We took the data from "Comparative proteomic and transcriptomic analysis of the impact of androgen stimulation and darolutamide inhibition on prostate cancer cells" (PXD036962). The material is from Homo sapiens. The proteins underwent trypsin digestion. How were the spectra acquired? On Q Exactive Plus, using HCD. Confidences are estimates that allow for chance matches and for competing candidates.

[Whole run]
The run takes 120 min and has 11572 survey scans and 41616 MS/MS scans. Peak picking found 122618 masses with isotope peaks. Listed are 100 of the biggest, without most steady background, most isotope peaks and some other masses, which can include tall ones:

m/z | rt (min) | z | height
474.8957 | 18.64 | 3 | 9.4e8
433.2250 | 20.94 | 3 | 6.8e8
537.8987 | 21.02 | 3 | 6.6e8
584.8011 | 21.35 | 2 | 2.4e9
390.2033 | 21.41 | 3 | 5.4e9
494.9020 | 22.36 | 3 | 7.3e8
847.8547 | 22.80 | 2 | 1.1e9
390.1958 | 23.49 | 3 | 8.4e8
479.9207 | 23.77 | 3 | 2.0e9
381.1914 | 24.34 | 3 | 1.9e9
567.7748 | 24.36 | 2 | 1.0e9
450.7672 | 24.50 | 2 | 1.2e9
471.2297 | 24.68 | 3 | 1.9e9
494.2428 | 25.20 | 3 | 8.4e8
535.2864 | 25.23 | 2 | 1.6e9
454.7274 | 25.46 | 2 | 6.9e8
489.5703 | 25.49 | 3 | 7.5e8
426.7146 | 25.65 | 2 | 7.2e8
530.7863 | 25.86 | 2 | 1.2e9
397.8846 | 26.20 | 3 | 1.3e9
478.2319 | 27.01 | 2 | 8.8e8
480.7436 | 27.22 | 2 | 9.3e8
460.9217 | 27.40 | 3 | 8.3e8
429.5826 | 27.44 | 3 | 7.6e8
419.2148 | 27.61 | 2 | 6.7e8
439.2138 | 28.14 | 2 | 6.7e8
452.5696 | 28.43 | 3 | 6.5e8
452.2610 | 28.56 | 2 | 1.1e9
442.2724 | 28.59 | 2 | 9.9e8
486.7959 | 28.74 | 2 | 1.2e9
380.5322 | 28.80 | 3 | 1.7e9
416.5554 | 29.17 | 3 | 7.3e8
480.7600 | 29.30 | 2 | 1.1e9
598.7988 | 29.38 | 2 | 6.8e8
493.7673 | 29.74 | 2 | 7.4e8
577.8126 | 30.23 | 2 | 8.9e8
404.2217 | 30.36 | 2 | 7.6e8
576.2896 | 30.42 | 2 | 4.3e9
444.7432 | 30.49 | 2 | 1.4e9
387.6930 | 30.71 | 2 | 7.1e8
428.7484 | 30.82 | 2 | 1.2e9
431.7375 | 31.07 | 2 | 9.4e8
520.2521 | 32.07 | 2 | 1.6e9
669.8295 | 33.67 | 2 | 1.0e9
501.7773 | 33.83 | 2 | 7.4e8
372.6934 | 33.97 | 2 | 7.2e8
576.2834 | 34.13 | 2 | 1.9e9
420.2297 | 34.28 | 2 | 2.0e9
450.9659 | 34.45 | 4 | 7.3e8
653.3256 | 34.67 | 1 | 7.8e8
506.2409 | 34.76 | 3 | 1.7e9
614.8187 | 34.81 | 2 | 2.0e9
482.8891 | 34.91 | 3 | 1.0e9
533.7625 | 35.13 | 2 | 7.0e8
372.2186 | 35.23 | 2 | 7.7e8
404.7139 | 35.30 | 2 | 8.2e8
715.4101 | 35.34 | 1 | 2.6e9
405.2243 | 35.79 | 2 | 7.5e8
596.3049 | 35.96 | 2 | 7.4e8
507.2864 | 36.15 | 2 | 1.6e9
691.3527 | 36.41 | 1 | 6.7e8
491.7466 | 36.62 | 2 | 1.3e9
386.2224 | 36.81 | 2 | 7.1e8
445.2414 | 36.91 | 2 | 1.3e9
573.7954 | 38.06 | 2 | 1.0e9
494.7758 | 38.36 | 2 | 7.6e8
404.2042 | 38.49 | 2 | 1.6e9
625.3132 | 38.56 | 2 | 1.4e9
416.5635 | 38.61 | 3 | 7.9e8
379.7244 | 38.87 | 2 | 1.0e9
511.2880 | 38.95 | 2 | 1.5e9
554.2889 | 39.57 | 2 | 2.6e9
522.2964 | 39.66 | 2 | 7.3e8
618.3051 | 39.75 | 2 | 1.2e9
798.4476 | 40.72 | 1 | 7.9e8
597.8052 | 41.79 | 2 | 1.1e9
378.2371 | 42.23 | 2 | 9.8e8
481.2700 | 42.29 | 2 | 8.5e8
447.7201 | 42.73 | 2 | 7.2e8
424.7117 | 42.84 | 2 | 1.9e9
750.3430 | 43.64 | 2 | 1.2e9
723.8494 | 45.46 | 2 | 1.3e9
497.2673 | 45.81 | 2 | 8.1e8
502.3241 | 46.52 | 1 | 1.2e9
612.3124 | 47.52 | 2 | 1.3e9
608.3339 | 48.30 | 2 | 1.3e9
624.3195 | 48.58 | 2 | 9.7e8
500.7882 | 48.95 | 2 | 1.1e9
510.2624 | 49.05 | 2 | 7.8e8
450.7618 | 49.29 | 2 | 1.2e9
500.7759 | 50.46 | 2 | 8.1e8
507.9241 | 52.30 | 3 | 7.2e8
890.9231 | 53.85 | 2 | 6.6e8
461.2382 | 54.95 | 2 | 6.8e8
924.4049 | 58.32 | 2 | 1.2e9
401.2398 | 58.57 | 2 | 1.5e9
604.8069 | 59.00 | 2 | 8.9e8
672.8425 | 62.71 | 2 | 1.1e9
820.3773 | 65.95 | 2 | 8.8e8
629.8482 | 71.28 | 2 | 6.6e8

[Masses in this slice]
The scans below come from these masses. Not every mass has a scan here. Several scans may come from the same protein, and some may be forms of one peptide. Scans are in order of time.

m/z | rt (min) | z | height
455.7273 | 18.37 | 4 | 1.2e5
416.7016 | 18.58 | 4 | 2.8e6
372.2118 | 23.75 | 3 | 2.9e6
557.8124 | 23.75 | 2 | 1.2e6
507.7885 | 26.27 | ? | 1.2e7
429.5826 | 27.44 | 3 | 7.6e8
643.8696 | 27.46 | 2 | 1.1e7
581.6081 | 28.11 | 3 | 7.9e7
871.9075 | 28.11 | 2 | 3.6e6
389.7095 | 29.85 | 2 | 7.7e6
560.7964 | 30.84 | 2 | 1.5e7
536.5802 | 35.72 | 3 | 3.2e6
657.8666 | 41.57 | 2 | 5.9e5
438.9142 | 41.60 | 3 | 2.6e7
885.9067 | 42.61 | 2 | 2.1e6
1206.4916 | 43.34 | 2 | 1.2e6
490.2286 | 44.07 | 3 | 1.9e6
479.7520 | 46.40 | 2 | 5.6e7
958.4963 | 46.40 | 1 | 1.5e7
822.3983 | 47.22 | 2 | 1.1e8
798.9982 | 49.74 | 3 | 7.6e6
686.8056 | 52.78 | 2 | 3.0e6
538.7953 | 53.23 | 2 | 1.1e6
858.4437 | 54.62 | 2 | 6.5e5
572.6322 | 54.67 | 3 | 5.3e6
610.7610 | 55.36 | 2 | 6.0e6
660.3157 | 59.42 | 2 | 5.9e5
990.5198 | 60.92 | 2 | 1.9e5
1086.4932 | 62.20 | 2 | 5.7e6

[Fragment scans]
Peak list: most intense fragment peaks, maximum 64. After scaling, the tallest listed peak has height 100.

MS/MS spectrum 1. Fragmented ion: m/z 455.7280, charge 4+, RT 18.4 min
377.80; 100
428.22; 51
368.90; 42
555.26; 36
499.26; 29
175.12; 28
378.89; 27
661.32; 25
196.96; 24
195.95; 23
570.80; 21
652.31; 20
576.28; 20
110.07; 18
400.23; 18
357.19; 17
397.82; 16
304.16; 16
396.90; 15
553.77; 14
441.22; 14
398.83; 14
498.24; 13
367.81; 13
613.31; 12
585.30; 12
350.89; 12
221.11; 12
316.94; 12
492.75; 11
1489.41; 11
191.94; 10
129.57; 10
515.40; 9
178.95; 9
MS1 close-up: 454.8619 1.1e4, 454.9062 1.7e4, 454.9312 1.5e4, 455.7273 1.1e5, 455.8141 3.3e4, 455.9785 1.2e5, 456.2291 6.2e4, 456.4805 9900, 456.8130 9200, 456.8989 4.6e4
Top hit: REAAANTNRPSPGGHER
Estimated confidence: 0.99
Marked peaks: immonium H at 110.07 | y1 at 175.12 | y3^2 at 221.11 | y2 at 304.16 | b3 at 357.19 | a4 at 400.23 | b4 at 428.22 | y3 at 441.22 | b9^2 at 492.75 | y4 at 498.24 | b5 at 499.26 | y10^2 at 553.77 | y5 at 555.26 | b11-NH3^2 at 576.28 | b6 at 613.31 | y6 at 652.31 | y12^2 at 661.32

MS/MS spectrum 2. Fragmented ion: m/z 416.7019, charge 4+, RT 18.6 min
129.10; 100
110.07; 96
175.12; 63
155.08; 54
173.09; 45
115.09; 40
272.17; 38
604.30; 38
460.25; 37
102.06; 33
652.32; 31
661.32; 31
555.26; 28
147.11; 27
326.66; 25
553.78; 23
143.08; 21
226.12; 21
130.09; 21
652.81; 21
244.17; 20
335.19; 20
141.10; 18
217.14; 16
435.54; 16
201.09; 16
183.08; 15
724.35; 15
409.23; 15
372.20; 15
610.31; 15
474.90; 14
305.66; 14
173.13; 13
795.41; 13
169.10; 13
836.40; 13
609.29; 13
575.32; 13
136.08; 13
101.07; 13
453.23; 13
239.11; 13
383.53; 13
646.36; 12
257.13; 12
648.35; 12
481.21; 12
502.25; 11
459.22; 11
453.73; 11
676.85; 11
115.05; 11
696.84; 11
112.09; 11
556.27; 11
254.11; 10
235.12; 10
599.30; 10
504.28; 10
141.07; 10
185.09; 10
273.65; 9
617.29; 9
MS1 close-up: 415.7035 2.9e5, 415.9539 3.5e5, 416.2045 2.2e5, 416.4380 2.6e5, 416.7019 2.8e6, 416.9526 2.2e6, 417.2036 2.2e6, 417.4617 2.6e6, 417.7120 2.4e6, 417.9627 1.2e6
Compared with scan 1, the neutral mass is about 156.10 Da lighter. Shared peaks include scan 1's y1, y5, y6, y10^2 and y12^2. Moved by the same mass: scan 1's b3 to 201.09 (b2 here).
Top hit: EAAANTNRPSPGGHER
Estimated confidence: 0.99
Marked peaks: a1 at 102.06 | immonium H at 110.07 | immonium R-NH3 at 112.09 | a2 at 173.09 | y1 at 175.12 | b2-H2O at 183.08 | b2 at 201.09 | b3-H2O at 254.11 | y6^2 at 326.66 | y10^2 at 553.78 | y5 at 555.26 | y11^2 at 604.30 | y6 at 652.32 | y12-NH3^2 at 652.81 | y12^2 at 661.32 | y13^2 at 696.84 | y8 at 836.40

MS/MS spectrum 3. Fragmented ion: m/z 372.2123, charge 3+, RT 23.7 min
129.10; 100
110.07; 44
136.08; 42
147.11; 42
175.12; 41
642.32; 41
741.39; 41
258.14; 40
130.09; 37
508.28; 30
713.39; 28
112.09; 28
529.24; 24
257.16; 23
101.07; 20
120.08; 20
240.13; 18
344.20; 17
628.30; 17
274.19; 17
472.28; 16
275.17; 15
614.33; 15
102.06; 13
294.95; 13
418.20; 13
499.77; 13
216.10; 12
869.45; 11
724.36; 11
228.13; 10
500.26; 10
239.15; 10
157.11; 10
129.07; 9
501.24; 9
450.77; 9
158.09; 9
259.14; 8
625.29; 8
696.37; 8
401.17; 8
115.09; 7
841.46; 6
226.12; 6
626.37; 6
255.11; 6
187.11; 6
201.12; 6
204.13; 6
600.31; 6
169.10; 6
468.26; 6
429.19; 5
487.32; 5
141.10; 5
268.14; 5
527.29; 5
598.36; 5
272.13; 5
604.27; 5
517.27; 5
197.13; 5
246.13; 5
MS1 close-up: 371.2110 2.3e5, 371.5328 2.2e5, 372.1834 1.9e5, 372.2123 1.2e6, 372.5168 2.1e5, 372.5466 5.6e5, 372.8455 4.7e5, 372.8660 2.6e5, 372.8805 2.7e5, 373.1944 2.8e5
Top hit: VDREQLVQK
Estimated confidence: 0.99
Marked peaks: immonium Q at 101.07 | immonium E at 102.06 | immonium R-NH3 at 112.09 | y1-H2O at 129.10 | y1-NH3 at 130.09 | y1 at 147.11 | a2 at 187.11 | y2-H2O at 257.16 | y2-NH3 at 258.14 | y2 at 275.17 | y7^2 at 450.77 | y4 at 487.32 | y8-NH3^2 at 499.77 | y8^2 at 508.28 | int(REQL) at 527.29 | int(DREQ) at 529.24 | y5-NH3 at 598.36 | a5 at 600.31 | b5 at 628.30 | a6 at 713.39 | b6-NH3 at 724.36 | b6 at 741.39

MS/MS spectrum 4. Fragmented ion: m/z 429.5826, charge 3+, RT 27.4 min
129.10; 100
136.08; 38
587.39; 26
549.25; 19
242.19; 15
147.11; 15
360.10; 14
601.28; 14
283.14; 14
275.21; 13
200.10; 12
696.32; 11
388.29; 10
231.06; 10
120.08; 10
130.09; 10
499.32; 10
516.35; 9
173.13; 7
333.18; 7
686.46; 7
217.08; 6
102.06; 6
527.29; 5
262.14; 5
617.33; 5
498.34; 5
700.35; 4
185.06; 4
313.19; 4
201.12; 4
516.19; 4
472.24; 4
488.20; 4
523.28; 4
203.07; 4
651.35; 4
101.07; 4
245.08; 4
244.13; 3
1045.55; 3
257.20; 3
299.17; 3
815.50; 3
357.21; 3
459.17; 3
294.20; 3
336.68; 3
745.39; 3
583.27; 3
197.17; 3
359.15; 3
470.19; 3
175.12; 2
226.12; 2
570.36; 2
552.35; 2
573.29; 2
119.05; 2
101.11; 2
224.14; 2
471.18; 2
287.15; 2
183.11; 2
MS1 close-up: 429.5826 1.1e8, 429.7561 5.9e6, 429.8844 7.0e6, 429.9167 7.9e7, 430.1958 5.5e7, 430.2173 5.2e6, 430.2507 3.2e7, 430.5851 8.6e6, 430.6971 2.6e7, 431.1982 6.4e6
Top hit: LKDDEVAQLKK
Estimated confidence: 0.99
Marked peaks: immonium Q at 101.07 | immonium K at 101.11 | immonium E at 102.06 | y1-H2O at 129.10 | y1-NH3 at 130.09 | y1 at 147.11 | b2 at 242.19 | y2-H2O at 257.20 | y2 at 275.21 | y5^2 at 294.20 | int(VAQ) at 299.17 | int(AQL) at 313.19 | b3 at 357.21 | int(KDD) at 359.15 | int(DDE) at 360.10 | y3 at 388.29 | int(DDEV) at 459.17 | b4 at 472.24 | int(KDDE) at 488.20 | y4-H2O at 498.34 | y4-NH3 at 499.32 | y4 at 516.35 | y9^2 at 523.28 | y5-NH3 at 570.36 | a5 at 573.29 | b5-H2O at 583.27 | y5 at 587.39 | b5 at 601.28 | y6 at 686.46 | b6 at 700.35 | y7 at 815.50 | y9 at 1045.55

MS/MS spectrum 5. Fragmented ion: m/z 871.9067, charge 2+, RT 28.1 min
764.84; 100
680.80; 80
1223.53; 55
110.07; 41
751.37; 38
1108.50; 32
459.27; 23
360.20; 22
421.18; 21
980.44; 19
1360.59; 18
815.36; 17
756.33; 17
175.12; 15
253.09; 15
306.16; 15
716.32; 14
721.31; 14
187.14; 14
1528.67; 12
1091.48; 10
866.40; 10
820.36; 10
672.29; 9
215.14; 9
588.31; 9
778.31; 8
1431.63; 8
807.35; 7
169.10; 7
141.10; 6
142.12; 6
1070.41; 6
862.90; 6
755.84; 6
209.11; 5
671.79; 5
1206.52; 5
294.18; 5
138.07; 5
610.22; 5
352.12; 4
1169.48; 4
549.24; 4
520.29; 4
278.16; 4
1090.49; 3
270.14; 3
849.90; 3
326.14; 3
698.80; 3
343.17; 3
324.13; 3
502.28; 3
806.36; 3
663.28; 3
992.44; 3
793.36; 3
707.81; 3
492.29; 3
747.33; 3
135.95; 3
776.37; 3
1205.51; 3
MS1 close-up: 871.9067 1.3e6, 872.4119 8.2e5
Top hit: ITPAHDQNDYEVGQR
Estimated confidence: 0.99
Marked peaks: immonium H at 110.07 | int(PA-CO) at 141.10 | int(PA) at 169.10 | y1 at 175.12 | a2 at 187.14 | int(AH) at 209.11 | b2 at 215.14 | int(HD) at 253.09 | int(TPA) at 270.14 | b3-H2O at 294.18 | int(PAH) at 306.16 | int(AHD) at 324.13 | y3-NH3 at 343.17 | y3 at 360.20 | int(PAHD) at 421.18 | y4 at 459.27 | a5 at 492.29 | b5-H2O at 502.28 | b5 at 520.29 | y5 at 588.31 | y11-H2O^2 at 671.79 | y11-NH3^2 at 672.29 | y11^2 at 680.80 | y12-NH3^2 at 707.81 | y12^2 at 716.32 | y6 at 751.37 | y13-H2O^2 at 755.84 | y13-NH3^2 at 756.33 | y13^2 at 764.84 | y14-H2O^2 at 806.36 | y14^2 at 815.36 | prec-H2O^2 at 862.90 | y7 at 866.40 | y8 at 980.44 | b9 at 992.44 | y9-H2O at 1090.49 | y9-NH3 at 1091.48 | y9 at 1108.50 | y10-H2O at 1205.51 | y10 at 1223.53 | y11 at 1360.59 | y12 at 1431.63 | y13 at 1528.67

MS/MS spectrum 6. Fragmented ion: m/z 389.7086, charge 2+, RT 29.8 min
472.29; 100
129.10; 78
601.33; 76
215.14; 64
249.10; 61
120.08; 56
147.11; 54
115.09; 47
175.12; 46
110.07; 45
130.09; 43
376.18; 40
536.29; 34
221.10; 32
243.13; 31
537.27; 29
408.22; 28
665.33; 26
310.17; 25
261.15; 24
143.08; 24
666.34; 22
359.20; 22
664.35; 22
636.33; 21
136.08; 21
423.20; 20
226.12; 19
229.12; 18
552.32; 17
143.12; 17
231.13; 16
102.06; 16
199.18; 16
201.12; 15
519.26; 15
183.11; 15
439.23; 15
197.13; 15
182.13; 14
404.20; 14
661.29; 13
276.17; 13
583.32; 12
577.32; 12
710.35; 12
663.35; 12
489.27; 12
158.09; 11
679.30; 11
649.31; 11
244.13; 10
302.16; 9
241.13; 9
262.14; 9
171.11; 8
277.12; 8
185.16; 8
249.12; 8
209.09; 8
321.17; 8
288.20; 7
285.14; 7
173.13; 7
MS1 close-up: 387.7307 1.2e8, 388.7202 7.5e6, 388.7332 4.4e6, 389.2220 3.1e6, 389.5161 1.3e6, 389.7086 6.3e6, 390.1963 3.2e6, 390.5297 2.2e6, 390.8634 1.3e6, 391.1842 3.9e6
Top hit: AAVEFNK
Estimated confidence: 0.99
Marked peaks: immonium E at 102.06 | a2 at 115.09 | immonium F at 120.08 | y1-H2O at 129.10 | y1-NH3 at 130.09 | b2 at 143.08 | y1 at 147.11 | y2-NH3 at 244.13 | y2 at 261.15 | y3 at 408.22 | y4-H2O at 519.26 | y4 at 537.27 | y5 at 636.33

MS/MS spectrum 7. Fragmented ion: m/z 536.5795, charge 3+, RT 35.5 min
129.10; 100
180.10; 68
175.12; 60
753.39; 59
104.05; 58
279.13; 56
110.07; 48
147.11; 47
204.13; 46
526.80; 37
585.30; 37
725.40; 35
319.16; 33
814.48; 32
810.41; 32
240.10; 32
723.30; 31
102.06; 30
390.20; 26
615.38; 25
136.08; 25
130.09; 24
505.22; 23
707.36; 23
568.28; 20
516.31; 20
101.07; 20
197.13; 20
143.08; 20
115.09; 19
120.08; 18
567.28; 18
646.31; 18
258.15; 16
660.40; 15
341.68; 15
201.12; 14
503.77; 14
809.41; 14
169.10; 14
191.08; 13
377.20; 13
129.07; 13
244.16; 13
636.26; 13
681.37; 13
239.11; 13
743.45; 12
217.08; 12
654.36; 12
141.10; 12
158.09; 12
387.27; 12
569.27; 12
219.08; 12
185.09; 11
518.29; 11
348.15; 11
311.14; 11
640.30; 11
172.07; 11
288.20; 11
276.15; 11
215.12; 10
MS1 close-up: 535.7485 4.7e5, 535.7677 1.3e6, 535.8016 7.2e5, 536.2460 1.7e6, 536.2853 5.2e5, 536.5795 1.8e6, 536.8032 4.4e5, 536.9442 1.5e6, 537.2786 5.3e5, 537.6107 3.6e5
Top hit: none found
Several fragments fit a peptide of similar m/z: QQAQVEVIR (2+, m/z 535.80): y1 at 175.12 | y2 at 288.20 | y3 at 387.27 | y4 at 516.31 | y5 at 615.38 | y6 at 743.45 | y7 at 814.48

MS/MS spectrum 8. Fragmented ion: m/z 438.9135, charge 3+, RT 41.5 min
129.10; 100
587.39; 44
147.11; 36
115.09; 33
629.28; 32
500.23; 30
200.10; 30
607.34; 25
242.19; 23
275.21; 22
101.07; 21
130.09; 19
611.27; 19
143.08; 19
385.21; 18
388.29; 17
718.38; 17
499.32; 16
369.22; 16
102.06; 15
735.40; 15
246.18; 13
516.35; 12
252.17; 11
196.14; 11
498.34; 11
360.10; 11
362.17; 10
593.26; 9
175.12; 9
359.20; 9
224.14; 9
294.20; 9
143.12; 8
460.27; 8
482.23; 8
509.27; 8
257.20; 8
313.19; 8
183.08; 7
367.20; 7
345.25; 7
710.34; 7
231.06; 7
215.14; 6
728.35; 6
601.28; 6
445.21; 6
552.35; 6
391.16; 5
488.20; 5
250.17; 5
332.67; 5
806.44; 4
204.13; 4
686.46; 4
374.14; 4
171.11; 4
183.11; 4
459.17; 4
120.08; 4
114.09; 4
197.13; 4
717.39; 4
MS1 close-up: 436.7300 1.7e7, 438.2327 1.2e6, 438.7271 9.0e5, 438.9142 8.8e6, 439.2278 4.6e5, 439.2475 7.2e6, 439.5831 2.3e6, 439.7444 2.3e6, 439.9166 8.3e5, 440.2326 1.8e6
Relative to scan 4, the neutral mass is about 27.99 Da heavier. The peaks in common include scan 4's y1, y2, y3, y4, y5, y5^2 and y6. Shifted by that mass: that scan's b3 to 385.21, b4 to 500.23, b5 to 629.28.
Top hit: (fo)-LKDDEVAQLKK
Estimated confidence: 0.90
Marked peaks: immonium Q at 101.07 | immonium E at 102.06 | a1 at 114.09 | y1-H2O at 129.10 | y1-NH3 at 130.09 | int(VA-CO) at 143.12 | y1 at 147.11 | int(VA) at 171.11 | int(AQ) at 200.10 | int(DD) at 231.06 | a2 at 242.19 | y4-NH3^2 at 250.17 | b2-H2O at 252.17 | y2-H2O at 257.20 | y2 at 275.21 | y5^2 at 294.20 | int(AQL) at 313.19 | int(DDE) at 360.10 | b3-H2O at 367.20 | b3 at 385.21 | y3 at 388.29 | int(DDEV) at 459.17 | b4-H2O at 482.23 | int(KDDE) at 488.20 | y4-H2O at 498.34 | y4-NH3 at 499.32 | b4 at 500.23 | y4 at 516.35 | y5 at 587.39 | a5 at 601.28 | b5-H2O at 611.27 | b5 at 629.28 | y6 at 686.46 | b6-H2O at 710.34

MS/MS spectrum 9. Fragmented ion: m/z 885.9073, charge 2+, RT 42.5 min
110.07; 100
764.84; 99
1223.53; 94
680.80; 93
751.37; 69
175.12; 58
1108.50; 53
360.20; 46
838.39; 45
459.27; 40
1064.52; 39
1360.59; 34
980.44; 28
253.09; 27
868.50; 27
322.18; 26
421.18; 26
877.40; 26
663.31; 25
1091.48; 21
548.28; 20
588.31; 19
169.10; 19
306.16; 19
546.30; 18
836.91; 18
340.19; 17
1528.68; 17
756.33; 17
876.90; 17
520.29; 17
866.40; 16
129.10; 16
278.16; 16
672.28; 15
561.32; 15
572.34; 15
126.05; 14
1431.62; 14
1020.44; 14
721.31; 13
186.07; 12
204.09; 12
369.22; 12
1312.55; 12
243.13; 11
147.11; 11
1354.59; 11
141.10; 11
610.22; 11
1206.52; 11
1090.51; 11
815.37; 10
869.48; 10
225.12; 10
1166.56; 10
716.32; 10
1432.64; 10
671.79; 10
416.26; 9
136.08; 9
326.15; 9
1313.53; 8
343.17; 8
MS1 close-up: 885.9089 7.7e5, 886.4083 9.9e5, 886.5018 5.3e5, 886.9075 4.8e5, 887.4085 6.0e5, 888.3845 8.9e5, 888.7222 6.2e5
Compared with scan 5, the neutral mass is about 28.00 Da heavier. Recurring here: that scan's y10, y11, y11^2, y12, y12^2, y13, y13^2 and y14^2. Shifted by that mass: that scan's b2 to 243.13, b5 to 548.28, b9 to 1020.44.
Top hit: (fo)-ITPAHDQNDYEVGQR
Estimated confidence: 0.90
Marked peaks: immonium H at 110.07 | immonium Y at 136.08 | int(PA-CO) at 141.10 | int(PA) at 169.10 | y1 at 175.12 | b2-H2O at 225.12 | b2 at 243.13 | int(HD) at 253.09 | int(PAH) at 306.16 | b3 at 340.19 | y3-NH3 at 343.17 | y3 at 360.20 | int(PAHD) at 421.18 | y4 at 459.27 | a5 at 520.29 | b5 at 548.28 | y5 at 588.31 | b6 at 663.31 | y11-H2O^2 at 671.79 | y11-NH3^2 at 672.28 | y11^2 at 680.80 | y12^2 at 716.32 | y6 at 751.37 | y13-NH3^2 at 756.33 | y13^2 at 764.84 | y14^2 at 815.37 | y7 at 866.40 | prec-H2O^2 at 876.90 | prec-NH3^2 at 877.40 | y8 at 980.44 | b9 at 1020.44 | y9-NH3 at 1091.48 | y9 at 1108.50 | y10 at 1223.53 | b11 at 1312.55 | y11 at 1360.59 | y12 at 1431.62 | y13 at 1528.68

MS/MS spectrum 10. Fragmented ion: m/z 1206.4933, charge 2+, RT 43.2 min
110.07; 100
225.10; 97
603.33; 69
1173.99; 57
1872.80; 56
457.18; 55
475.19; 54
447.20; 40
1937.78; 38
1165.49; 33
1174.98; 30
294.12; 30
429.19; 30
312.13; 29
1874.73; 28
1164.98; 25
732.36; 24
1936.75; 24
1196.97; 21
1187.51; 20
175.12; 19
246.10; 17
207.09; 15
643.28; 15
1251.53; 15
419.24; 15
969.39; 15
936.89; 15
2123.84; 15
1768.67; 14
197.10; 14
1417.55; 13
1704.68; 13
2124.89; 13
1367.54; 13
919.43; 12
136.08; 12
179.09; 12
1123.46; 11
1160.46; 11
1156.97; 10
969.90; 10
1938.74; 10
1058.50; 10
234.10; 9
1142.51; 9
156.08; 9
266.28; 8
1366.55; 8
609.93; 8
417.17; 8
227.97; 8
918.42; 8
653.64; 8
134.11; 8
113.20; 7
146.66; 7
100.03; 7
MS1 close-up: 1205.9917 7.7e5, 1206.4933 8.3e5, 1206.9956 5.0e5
Top hit: HSSYPAGTEDDEGM(ox)GEEPSPFR selected as M+1
Estimated confidence: 0.99
Marked peaks: immonium H at 110.07 | immonium Y at 136.08 | y1 at 175.12 | a2 at 197.10 | b2-H2O at 207.09 | b2 at 225.10 | b3-H2O at 294.12 | b3 at 312.13 | y3 at 419.24 | a4 at 447.20 | b4-H2O at 457.18 | b4 at 475.19 | y5 at 603.33 | b6 at 643.28 | y6 at 732.36 | y8 at 918.42 | y8 iso1 at 919.43 | b11 at 1160.46 | prec-CH4SO^2 at 1173.99 | prec-H2O^2 at 1196.97 | y11 at 1251.53 | y12 at 1366.55 | y16 at 1768.67 | y18 at 1936.75

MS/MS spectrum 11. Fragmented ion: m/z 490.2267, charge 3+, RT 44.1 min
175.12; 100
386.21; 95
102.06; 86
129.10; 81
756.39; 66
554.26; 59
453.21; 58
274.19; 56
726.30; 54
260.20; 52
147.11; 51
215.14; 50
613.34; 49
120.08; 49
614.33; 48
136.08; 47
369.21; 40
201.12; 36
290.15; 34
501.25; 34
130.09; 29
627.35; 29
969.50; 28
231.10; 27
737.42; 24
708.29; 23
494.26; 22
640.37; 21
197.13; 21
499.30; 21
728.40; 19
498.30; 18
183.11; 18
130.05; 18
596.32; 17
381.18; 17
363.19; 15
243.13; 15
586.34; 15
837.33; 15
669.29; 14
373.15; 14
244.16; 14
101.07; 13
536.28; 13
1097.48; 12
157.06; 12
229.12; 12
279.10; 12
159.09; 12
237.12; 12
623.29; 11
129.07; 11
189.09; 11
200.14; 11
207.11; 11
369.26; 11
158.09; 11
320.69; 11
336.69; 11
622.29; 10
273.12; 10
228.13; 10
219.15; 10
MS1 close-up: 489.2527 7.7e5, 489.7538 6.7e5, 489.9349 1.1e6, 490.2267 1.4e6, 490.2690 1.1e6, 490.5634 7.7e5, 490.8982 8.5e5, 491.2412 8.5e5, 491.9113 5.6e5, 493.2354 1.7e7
Top hit: KWGELEGDTYDR
Estimated confidence: 0.99
Marked peaks: immonium E at 102.06 | immonium Y at 136.08 | b2^2 at 158.09 | immonium W at 159.09 | y1 at 175.12 | y2-NH3 at 273.12 | y2 at 290.15 | b6-H2O^2 at 363.19 | int(WGE) at 373.15 | y3 at 453.21 | b4 at 501.25 | y4 at 554.26 | a5 at 586.34 | b5-H2O at 596.32 | b5 at 614.33 | y5 at 669.29 | y6-H2O at 708.29 | y6 at 726.30 | y7-H2O at 837.33 | y9 at 1097.48

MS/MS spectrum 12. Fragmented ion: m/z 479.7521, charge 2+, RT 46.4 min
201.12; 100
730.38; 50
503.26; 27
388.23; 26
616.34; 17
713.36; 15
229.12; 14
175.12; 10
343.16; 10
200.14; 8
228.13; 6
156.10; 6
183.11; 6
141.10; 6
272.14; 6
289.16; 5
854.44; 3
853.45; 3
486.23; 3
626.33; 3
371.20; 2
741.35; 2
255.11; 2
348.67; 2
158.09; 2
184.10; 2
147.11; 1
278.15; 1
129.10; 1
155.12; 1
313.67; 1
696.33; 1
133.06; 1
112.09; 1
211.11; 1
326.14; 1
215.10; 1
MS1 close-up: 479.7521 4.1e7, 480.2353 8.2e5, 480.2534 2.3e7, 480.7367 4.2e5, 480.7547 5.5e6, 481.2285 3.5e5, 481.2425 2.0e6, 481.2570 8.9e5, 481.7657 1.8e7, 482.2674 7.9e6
Top hit: DINLDVNR
Estimated confidence: 0.90
Marked peaks: immonium R-NH3 at 112.09 | y1-NH3 at 158.09 | y1 at 175.12 | int(IN-CO) at 200.14 | a2 at 201.12 | b2-H2O at 211.11 | int(DV) at 215.10 | int(IN) at 228.13 | b2 at 229.12 | y2-NH3 at 272.14 | y2 at 289.16 | b3-NH3 at 326.14 | b3 at 343.16 | y3-NH3 at 371.20 | y3 at 388.23 | y4-NH3 at 486.23 | y4 at 503.26 | y5 at 616.34 | y6-NH3 at 713.36 | y6 at 730.38

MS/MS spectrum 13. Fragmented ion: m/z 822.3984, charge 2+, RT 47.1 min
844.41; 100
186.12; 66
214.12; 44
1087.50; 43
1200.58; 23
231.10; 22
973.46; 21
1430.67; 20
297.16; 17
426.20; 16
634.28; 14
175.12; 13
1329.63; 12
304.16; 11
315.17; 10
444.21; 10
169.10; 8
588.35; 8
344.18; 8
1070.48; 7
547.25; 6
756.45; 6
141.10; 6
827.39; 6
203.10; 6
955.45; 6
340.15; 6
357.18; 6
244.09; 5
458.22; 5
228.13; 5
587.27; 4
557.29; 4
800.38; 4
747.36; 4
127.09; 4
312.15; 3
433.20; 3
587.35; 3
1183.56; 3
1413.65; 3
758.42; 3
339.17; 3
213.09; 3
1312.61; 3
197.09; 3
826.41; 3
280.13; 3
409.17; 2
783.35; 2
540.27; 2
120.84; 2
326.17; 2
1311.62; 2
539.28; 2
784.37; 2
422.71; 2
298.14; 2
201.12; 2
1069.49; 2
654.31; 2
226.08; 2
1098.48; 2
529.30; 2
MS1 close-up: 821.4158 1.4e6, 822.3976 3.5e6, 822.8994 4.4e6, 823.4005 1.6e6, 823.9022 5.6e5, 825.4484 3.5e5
Top hit: NVTELNEPLSNEER
Estimated confidence: 0.99
Marked peaks: y1 at 175.12 | a2 at 186.12 | b2-NH3 at 197.09 | int(VT) at 201.12 | int(TE-CO) at 203.10 | int(TE-H2O) at 213.09 | b2 at 214.12 | int(NE-H2O) at 226.08 | int(LN) at 228.13 | int(TE) at 231.10 | int(NE) at 244.09 | b3-H2O at 297.16 | b3-NH3 at 298.14 | y2 at 304.16 | b3 at 315.17 | int(TEL-H2O) at 326.17 | int(ELN-H2O) at 339.17 | int(TEL) at 344.18 | int(ELN) at 357.18 | y7^2 at 422.71 | b4-H2O at 426.20 | y3 at 433.20 | b4 at 444.21 | int(TELN) at 458.22 | a5 at 529.30 | b5-H2O at 539.28 | b5-NH3 at 540.27 | y4 at 547.25 | b5 at 557.29 | y5 at 634.28 | b6-NH3 at 654.31 | y6 at 747.36 | b7-NH3 at 783.35 | b7 at 800.38 | y7-H2O at 826.41 | y7-NH3 at 827.39 | y7 at 844.41 | y8-H2O at 955.45 | y8 at 973.46 | y9-H2O at 1069.49 | y9-NH3 at 1070.48 | y9 at 1087.50 | y10-NH3 at 1183.56 | y10 at 1200.58 | y11-H2O at 1311.62 | y11-NH3 at 1312.61 | y11 at 1329.63 | y12-NH3 at 1413.65 | y12 at 1430.67

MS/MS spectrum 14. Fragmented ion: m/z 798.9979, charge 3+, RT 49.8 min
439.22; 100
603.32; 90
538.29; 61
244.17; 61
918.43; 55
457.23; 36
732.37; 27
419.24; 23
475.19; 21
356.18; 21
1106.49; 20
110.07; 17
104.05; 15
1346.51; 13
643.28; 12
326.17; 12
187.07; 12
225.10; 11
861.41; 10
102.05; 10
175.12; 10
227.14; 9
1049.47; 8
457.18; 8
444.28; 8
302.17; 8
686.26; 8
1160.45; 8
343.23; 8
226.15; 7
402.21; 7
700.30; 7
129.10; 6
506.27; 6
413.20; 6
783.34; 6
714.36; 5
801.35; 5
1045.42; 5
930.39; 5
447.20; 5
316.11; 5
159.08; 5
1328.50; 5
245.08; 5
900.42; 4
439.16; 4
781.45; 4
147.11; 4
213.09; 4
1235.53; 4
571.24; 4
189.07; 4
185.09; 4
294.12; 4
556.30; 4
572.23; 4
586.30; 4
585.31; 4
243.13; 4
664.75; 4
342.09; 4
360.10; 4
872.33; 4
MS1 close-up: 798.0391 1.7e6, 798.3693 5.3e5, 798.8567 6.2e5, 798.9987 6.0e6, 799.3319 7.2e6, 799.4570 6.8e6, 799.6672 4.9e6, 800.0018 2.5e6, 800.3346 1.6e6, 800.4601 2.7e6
Top hit: HSSYPAGTEDDEGMGEEPSPFR
Estimated confidence: 0.99
Marked peaks: immonium E at 102.05 | immonium M at 104.05 | immonium H at 110.07 | int(GT) at 159.08 | y1 at 175.12 | int(PS) at 185.09 | int(EG) at 187.07 | int(GM) at 189.07 | b2 at 225.10 | int(ED) at 245.08 | b3-H2O at 294.12 | y5^2 at 302.17 | int(GEE) at 316.11 | int(EDD-H2O) at 342.09 | int(EDD) at 360.10 | y3-NH3 at 402.21 | y3 at 419.24 | a4 at 447.20 | b4-H2O at 457.18 | b4 at 475.19 | y4 at 506.27 | int(PAGTED) at 571.24 | y5-H2O at 585.31 | y5 at 603.32 | b6 at 643.28 | b13-H2O^2 at 664.75 | b7 at 700.30 | y6-H2O at 714.36 | y6 at 732.37 | b8-H2O at 783.34 | b8 at 801.35 | y7 at 861.41 | y8-H2O at 900.42 | y8 at 918.43 | b9 at 930.39 | b10 at 1045.42 | y9 at 1049.47 | y10 at 1106.49 | b11 at 1160.45 | y11 at 1235.53 | b13-H2O at 1328.50 | b13 at 1346.51

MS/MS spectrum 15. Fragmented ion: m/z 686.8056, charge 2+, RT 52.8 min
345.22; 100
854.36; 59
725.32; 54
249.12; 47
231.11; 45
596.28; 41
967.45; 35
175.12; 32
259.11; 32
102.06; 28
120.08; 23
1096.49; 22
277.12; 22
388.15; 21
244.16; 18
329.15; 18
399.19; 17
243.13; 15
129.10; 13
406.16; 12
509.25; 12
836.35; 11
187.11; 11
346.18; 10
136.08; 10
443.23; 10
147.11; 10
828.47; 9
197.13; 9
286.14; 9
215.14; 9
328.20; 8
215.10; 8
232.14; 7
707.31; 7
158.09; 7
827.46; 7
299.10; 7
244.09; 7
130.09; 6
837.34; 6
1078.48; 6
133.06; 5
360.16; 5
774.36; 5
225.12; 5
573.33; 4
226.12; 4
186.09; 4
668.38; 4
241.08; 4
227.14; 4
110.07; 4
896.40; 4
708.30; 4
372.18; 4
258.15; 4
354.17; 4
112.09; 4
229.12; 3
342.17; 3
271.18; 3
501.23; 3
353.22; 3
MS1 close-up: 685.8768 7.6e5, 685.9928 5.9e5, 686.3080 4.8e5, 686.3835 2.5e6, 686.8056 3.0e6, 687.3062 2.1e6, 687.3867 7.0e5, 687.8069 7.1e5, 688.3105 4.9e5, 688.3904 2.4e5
Top hit: EFELEESYNGR
Estimated confidence: 0.99
Marked peaks: a1 at 102.06 | immonium R-NH3 at 112.09 | immonium F at 120.08 | immonium Y at 136.08 | y1-NH3 at 158.09 | y1 at 175.12 | int(EL-CO) at 215.14 | int(EL-H2O) at 225.12 | y2 at 232.14 | int(EL) at 243.13 | a2 at 249.12 | b2-H2O at 259.11 | b2 at 277.12 | y3 at 346.18 | int(ELE-H2O) at 354.17 | int(ELE) at 372.18 | b3-H2O at 388.15 | b3 at 406.16 | b4-H2O at 501.23 | y4 at 509.25 | y5 at 596.28 | y6-H2O at 707.31 | y6-NH3 at 708.30 | y6 at 725.32 | y7-H2O at 836.35 | y7-NH3 at 837.34 | y7 at 854.36 | y8 at 967.45 | y9-H2O at 1078.48 | y9 at 1096.49

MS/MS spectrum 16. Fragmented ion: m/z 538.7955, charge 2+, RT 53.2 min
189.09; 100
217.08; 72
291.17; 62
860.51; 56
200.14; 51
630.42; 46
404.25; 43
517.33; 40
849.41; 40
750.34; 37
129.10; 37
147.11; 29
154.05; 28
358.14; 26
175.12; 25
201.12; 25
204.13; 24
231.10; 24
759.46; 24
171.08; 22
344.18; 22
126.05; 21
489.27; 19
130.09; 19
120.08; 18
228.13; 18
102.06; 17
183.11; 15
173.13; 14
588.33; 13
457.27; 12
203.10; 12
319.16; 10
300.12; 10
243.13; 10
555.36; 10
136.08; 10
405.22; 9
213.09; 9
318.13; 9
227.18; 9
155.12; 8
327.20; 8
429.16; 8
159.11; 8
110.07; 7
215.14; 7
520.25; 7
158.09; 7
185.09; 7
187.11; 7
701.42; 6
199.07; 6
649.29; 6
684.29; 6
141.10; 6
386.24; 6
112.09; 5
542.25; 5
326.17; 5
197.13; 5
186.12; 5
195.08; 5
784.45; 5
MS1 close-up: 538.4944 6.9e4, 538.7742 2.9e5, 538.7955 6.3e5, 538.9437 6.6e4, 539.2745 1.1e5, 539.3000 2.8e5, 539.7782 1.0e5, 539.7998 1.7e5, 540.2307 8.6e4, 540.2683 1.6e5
Top hit: SETELLLSGK
Estimated confidence: 0.99
Marked peaks: immonium E at 102.06 | y1-H2O at 129.10 | y1-NH3 at 130.09 | y1 at 147.11 | int(LS-CO) at 173.13 | int(LS-H2O) at 183.11 | y2-H2O at 186.12 | y2-NH3 at 187.11 | a2 at 189.09 | b2-H2O at 199.07 | int(LS) at 201.12 | int(ET-CO) at 203.10 | y2 at 204.13 | int(ET-H2O) at 213.09 | int(EL-CO) at 215.14 | b2 at 217.08 | int(LL) at 227.18 | int(ET) at 231.10 | int(EL) at 243.13 | y3 at 291.17 | b3-H2O at 300.12 | b3 at 318.13 | int(TEL-H2O) at 326.17 | int(TEL) at 344.18 | y4-H2O at 386.24 | y4 at 404.25 | b4-H2O at 429.16 | int(TELL) at 457.27 | y5 at 517.33 | b5-H2O at 542.25 | y6 at 630.42 | y7 at 759.46 | y8 at 860.51
Probably mixed in: EVM(ox)LVGIGDK (2+, m/z 538.79): y3 at 319.16 | y5 at 489.27 | y6 at 588.33 | y7 at 701.42

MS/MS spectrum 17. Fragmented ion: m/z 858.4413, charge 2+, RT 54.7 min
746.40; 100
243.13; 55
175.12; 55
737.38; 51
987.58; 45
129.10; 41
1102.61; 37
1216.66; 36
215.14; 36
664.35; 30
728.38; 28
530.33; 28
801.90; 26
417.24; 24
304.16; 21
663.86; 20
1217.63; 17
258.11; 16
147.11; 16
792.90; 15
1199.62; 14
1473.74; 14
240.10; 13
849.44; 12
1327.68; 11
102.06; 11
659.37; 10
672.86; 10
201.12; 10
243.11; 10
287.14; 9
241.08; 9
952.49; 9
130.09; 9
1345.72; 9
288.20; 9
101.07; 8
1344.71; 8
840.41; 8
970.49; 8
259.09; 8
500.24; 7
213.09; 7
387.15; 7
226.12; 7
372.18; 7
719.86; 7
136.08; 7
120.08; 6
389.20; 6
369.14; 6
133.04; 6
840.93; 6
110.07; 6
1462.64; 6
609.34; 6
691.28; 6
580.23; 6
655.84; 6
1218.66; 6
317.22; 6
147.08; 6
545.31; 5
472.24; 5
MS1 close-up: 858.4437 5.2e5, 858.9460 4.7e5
Top hit: IEEQNDKISELIER
Estimated confidence: 0.99
Marked peaks: immonium Q at 101.07 | immonium E at 102.06 | y1 at 175.12 | int(IS) at 201.12 | a2 at 215.14 | int(EQ-H2O) at 240.10 | int(EE-H2O) at 241.08 | int(QN) at 243.11 | b2 at 243.13 | int(EQ) at 258.11 | int(EE) at 259.09 | y2-NH3 at 287.14 | y2 at 304.16 | int(EEQ-H2O) at 369.14 | b3 at 372.18 | int(EEQ) at 387.15 | y3 at 417.24 | a4 at 472.24 | b4 at 500.24 | y4 at 530.33 | y5 at 659.37 | y11-H2O^2 at 663.86 | y11-NH3^2 at 664.35 | y11^2 at 672.86 | y12-H2O^2 at 728.38 | y12^2 at 737.38 | y6 at 746.40 | y13-H2O^2 at 792.90 | y13^2 at 801.90 | prec-H2O^2 at 849.44 | b8 at 970.49 | y8 at 987.58 | y9 at 1102.61 | y10-NH3 at 1199.62 | y10 at 1216.66 | y11-NH3 at 1327.68 | y11 at 1344.71 | y11 iso1 at 1345.72 | y12 at 1473.74

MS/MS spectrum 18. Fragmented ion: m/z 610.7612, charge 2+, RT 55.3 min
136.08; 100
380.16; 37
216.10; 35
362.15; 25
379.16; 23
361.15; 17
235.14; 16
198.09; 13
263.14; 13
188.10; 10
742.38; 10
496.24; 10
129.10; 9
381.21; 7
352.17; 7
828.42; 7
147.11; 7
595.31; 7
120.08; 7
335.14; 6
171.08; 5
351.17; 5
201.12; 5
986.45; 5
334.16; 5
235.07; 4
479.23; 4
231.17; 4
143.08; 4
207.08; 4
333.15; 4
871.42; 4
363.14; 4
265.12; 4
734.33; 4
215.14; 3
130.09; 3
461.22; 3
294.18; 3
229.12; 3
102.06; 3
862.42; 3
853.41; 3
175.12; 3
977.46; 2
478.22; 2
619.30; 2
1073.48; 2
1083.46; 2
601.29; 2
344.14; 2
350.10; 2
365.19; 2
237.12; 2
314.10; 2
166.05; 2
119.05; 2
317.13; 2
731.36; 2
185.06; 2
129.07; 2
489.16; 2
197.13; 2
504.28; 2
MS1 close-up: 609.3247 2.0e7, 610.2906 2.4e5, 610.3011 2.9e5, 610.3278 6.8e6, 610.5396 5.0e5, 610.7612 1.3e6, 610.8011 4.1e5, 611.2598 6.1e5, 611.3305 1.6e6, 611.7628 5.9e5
Top hit: M(ox)SDEFVDSFK
Estimated confidence: 0.99
Marked peaks: immonium E at 102.06 | immonium F at 120.08 | y1-H2O at 129.10 | y1-NH3 at 130.09 | y1 at 147.11 | b2-CH4SO at 171.08 | a2 at 207.08 | b2 at 235.07 | y2 at 294.18 | b3 at 350.10 | y3 at 381.21 | y4-H2O at 478.22 | y4 at 496.24 | y5 at 595.31 | y6 at 742.38 | y7-H2O at 853.41 | y7 at 871.42 | y8 at 986.45 | y9 at 1073.48

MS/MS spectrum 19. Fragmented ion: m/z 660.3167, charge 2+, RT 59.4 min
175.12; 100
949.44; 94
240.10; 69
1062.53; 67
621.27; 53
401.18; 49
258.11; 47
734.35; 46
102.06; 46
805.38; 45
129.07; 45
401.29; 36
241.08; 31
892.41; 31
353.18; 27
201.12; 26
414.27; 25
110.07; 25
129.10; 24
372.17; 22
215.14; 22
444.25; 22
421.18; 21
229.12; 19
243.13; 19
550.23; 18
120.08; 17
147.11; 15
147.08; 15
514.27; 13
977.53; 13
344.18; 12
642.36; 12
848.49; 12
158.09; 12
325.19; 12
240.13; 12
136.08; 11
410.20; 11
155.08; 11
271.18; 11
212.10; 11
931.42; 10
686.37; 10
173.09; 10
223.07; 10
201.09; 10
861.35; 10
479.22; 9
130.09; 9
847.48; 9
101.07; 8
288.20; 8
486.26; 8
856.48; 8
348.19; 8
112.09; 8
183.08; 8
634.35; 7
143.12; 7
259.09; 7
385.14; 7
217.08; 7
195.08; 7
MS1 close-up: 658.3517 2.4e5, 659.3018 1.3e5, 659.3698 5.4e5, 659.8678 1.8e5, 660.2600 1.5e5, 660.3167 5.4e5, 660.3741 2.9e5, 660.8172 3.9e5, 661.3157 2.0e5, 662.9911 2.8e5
Top hit: EQLGSALAEMDR
Estimated confidence: 0.99
Marked peaks: immonium Q at 101.07 | a1 at 102.06 | immonium R-NH3 at 112.09 | y1-NH3 at 158.09 | int(AE-CO) at 173.09 | y1 at 175.12 | int(AE-H2O) at 183.08 | int(AE) at 201.09 | b2-H2O at 240.10 | b2-NH3 at 241.08 | b2 at 258.11 | b3-H2O at 353.18 | b4-H2O at 410.20 | y3 at 421.18 | y4 at 550.23 | y5 at 621.27 | y6 at 734.35 | y7 at 805.38 | y8 at 892.41 | y9-H2O at 931.42 | y9 at 949.44 | y10 at 1062.53

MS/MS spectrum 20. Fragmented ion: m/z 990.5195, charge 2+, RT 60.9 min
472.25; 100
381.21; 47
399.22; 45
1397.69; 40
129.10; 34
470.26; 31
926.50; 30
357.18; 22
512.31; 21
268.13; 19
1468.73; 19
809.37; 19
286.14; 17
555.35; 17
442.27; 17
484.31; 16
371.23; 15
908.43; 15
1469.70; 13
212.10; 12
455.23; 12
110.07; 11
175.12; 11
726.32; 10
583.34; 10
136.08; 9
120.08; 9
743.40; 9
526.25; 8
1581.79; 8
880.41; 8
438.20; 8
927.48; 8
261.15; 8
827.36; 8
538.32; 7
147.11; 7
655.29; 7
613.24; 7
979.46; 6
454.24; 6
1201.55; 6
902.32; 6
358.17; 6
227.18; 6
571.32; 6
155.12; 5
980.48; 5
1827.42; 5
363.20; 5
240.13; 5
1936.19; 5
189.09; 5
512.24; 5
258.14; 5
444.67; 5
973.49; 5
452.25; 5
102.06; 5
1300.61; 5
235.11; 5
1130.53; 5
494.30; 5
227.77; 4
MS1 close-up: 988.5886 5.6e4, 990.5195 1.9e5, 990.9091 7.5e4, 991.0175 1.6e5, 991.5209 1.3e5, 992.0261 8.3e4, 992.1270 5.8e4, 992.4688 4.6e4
Top hit: (fo)-EKLIAPVAEEEATVPNNK
Estimated confidence: 0.65
Close rivals: EK(fo)LIAPVAEEEATVPNNK 0.25
Positional isomers that this scan does not fully resolve.
Marked peaks, taking the likeliest candidate: immonium E at 102.06 | y1-H2O at 129.10 | y1 at 147.11 | int(PN) at 212.10 | int(LI) at 227.18 | a2 at 258.14 | y2 at 261.15 | b2-H2O at 268.13 | b2 at 286.14 | y3-NH3 at 358.17 | a3 at 371.23 | b3-H2O at 381.21 | b3 at 399.22 | y4-H2O at 454.24 | y4-NH3 at 455.23 | y4 at 472.25 | a4 at 484.31 | b4-H2O at 494.30 | b4 at 512.31 | a5 at 555.35 | y5 at 571.32 | b5 at 583.34 | int(PVAEEE) at 655.29 | y7 at 743.40 | y10 at 1130.53 | y13 at 1397.69 | y14 at 1468.73

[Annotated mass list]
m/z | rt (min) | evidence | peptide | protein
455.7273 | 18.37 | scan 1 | REAAANTNRPSPGGHER | NUPR1
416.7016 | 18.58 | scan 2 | EAAANTNRPSPGGHER | NUPR1
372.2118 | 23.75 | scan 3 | VDREQLVQK | YWHAG
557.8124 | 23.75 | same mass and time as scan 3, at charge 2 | VDREQLVQK | YWHAG
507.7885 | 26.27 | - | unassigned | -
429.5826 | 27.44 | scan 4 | LKDDEVAQLKK | LDHB
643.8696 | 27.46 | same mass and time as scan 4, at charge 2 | LKDDEVAQLKK | LDHB
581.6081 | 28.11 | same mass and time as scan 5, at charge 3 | ITPAHDQNDYEVGQR | VARS1
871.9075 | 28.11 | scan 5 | ITPAHDQNDYEVGQR | VARS1
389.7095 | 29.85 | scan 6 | AAVEFNK | FKBP15
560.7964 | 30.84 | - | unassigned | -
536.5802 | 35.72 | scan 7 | unassigned | -
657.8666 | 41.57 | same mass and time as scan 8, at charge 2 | (fo)-LKDDEVAQLKK | LDHB
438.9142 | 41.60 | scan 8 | (fo)-LKDDEVAQLKK | LDHB
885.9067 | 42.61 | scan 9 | (fo)-ITPAHDQNDYEVGQR | VARS1
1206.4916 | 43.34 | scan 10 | HSSYPAGTEDDEGM(ox)GEEPSPFR selected as M+1 | BAD
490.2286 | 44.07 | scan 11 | KWGELEGDTYDR | NSUN4
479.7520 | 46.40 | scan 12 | DINLDVNR | VARS1
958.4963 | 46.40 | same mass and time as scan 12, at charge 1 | DINLDVNR | VARS1
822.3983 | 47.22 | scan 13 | NVTELNEPLSNEER | YWHAG
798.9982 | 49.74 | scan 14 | HSSYPAGTEDDEGMGEEPSPFR | BAD
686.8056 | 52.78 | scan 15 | EFELEESYNGR | FKBP15
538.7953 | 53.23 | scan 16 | SETELLLSGK | DGKD
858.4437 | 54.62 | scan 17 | IEEQNDKISELIER | FKBP15
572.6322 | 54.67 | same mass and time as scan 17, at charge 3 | IEEQNDKISELIER | FKBP15
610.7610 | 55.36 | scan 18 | M(ox)SDEFVDSFK | BAD
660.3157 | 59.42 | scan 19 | EQLGSALAEMDR | DGKD
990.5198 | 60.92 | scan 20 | (fo)-EKLIAPVAEEEATVPNNK (site uncertain) | LDHB
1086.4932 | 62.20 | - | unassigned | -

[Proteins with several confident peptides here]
- Scans 1 and 2: 2 peptides of Nuclear protein 1 (NUPR1, O60356). These scans cover residues 48-64 of its 82 residues.
- Scans 3 and 13: 2 peptides of 14-3-3 protein gamma (YWHAG, P61981). These scans cover residues 2-10 and 29-42 of its 247 residues.
- Scans 4, 8 and 20: 2 peptides of L-lactate dehydrogenase B chain (LDHB, P07195). These scans cover residues 6-23 and 309-319 of its 334 residues.
- Scans 5, 9 and 12: 2 peptides of Valine--tRNA ligase (VARS1, P26640). These scans cover residues 592-606 and 935-942 of its 1264 residues.
- Scans 6, 15 and 17: 3 peptides of FK506-binding protein 15 (FKBP15, Q5T1M5). These scans cover residues 159-165, 588-601 and 901-911 of its 1219 residues.
- Scans 10, 14 and 18: 2 peptides of Bcl2-associated agonist of cell death (BAD, Q92934). These scans cover residues 73-94 and 117-126 of its 168 residues.
- Scans 16 and 19: 2 peptides of Diacylglycerol kinase delta (DGKD, Q16760). These scans cover residues 1050-1059 and 1070-1081 of its 1214 residues.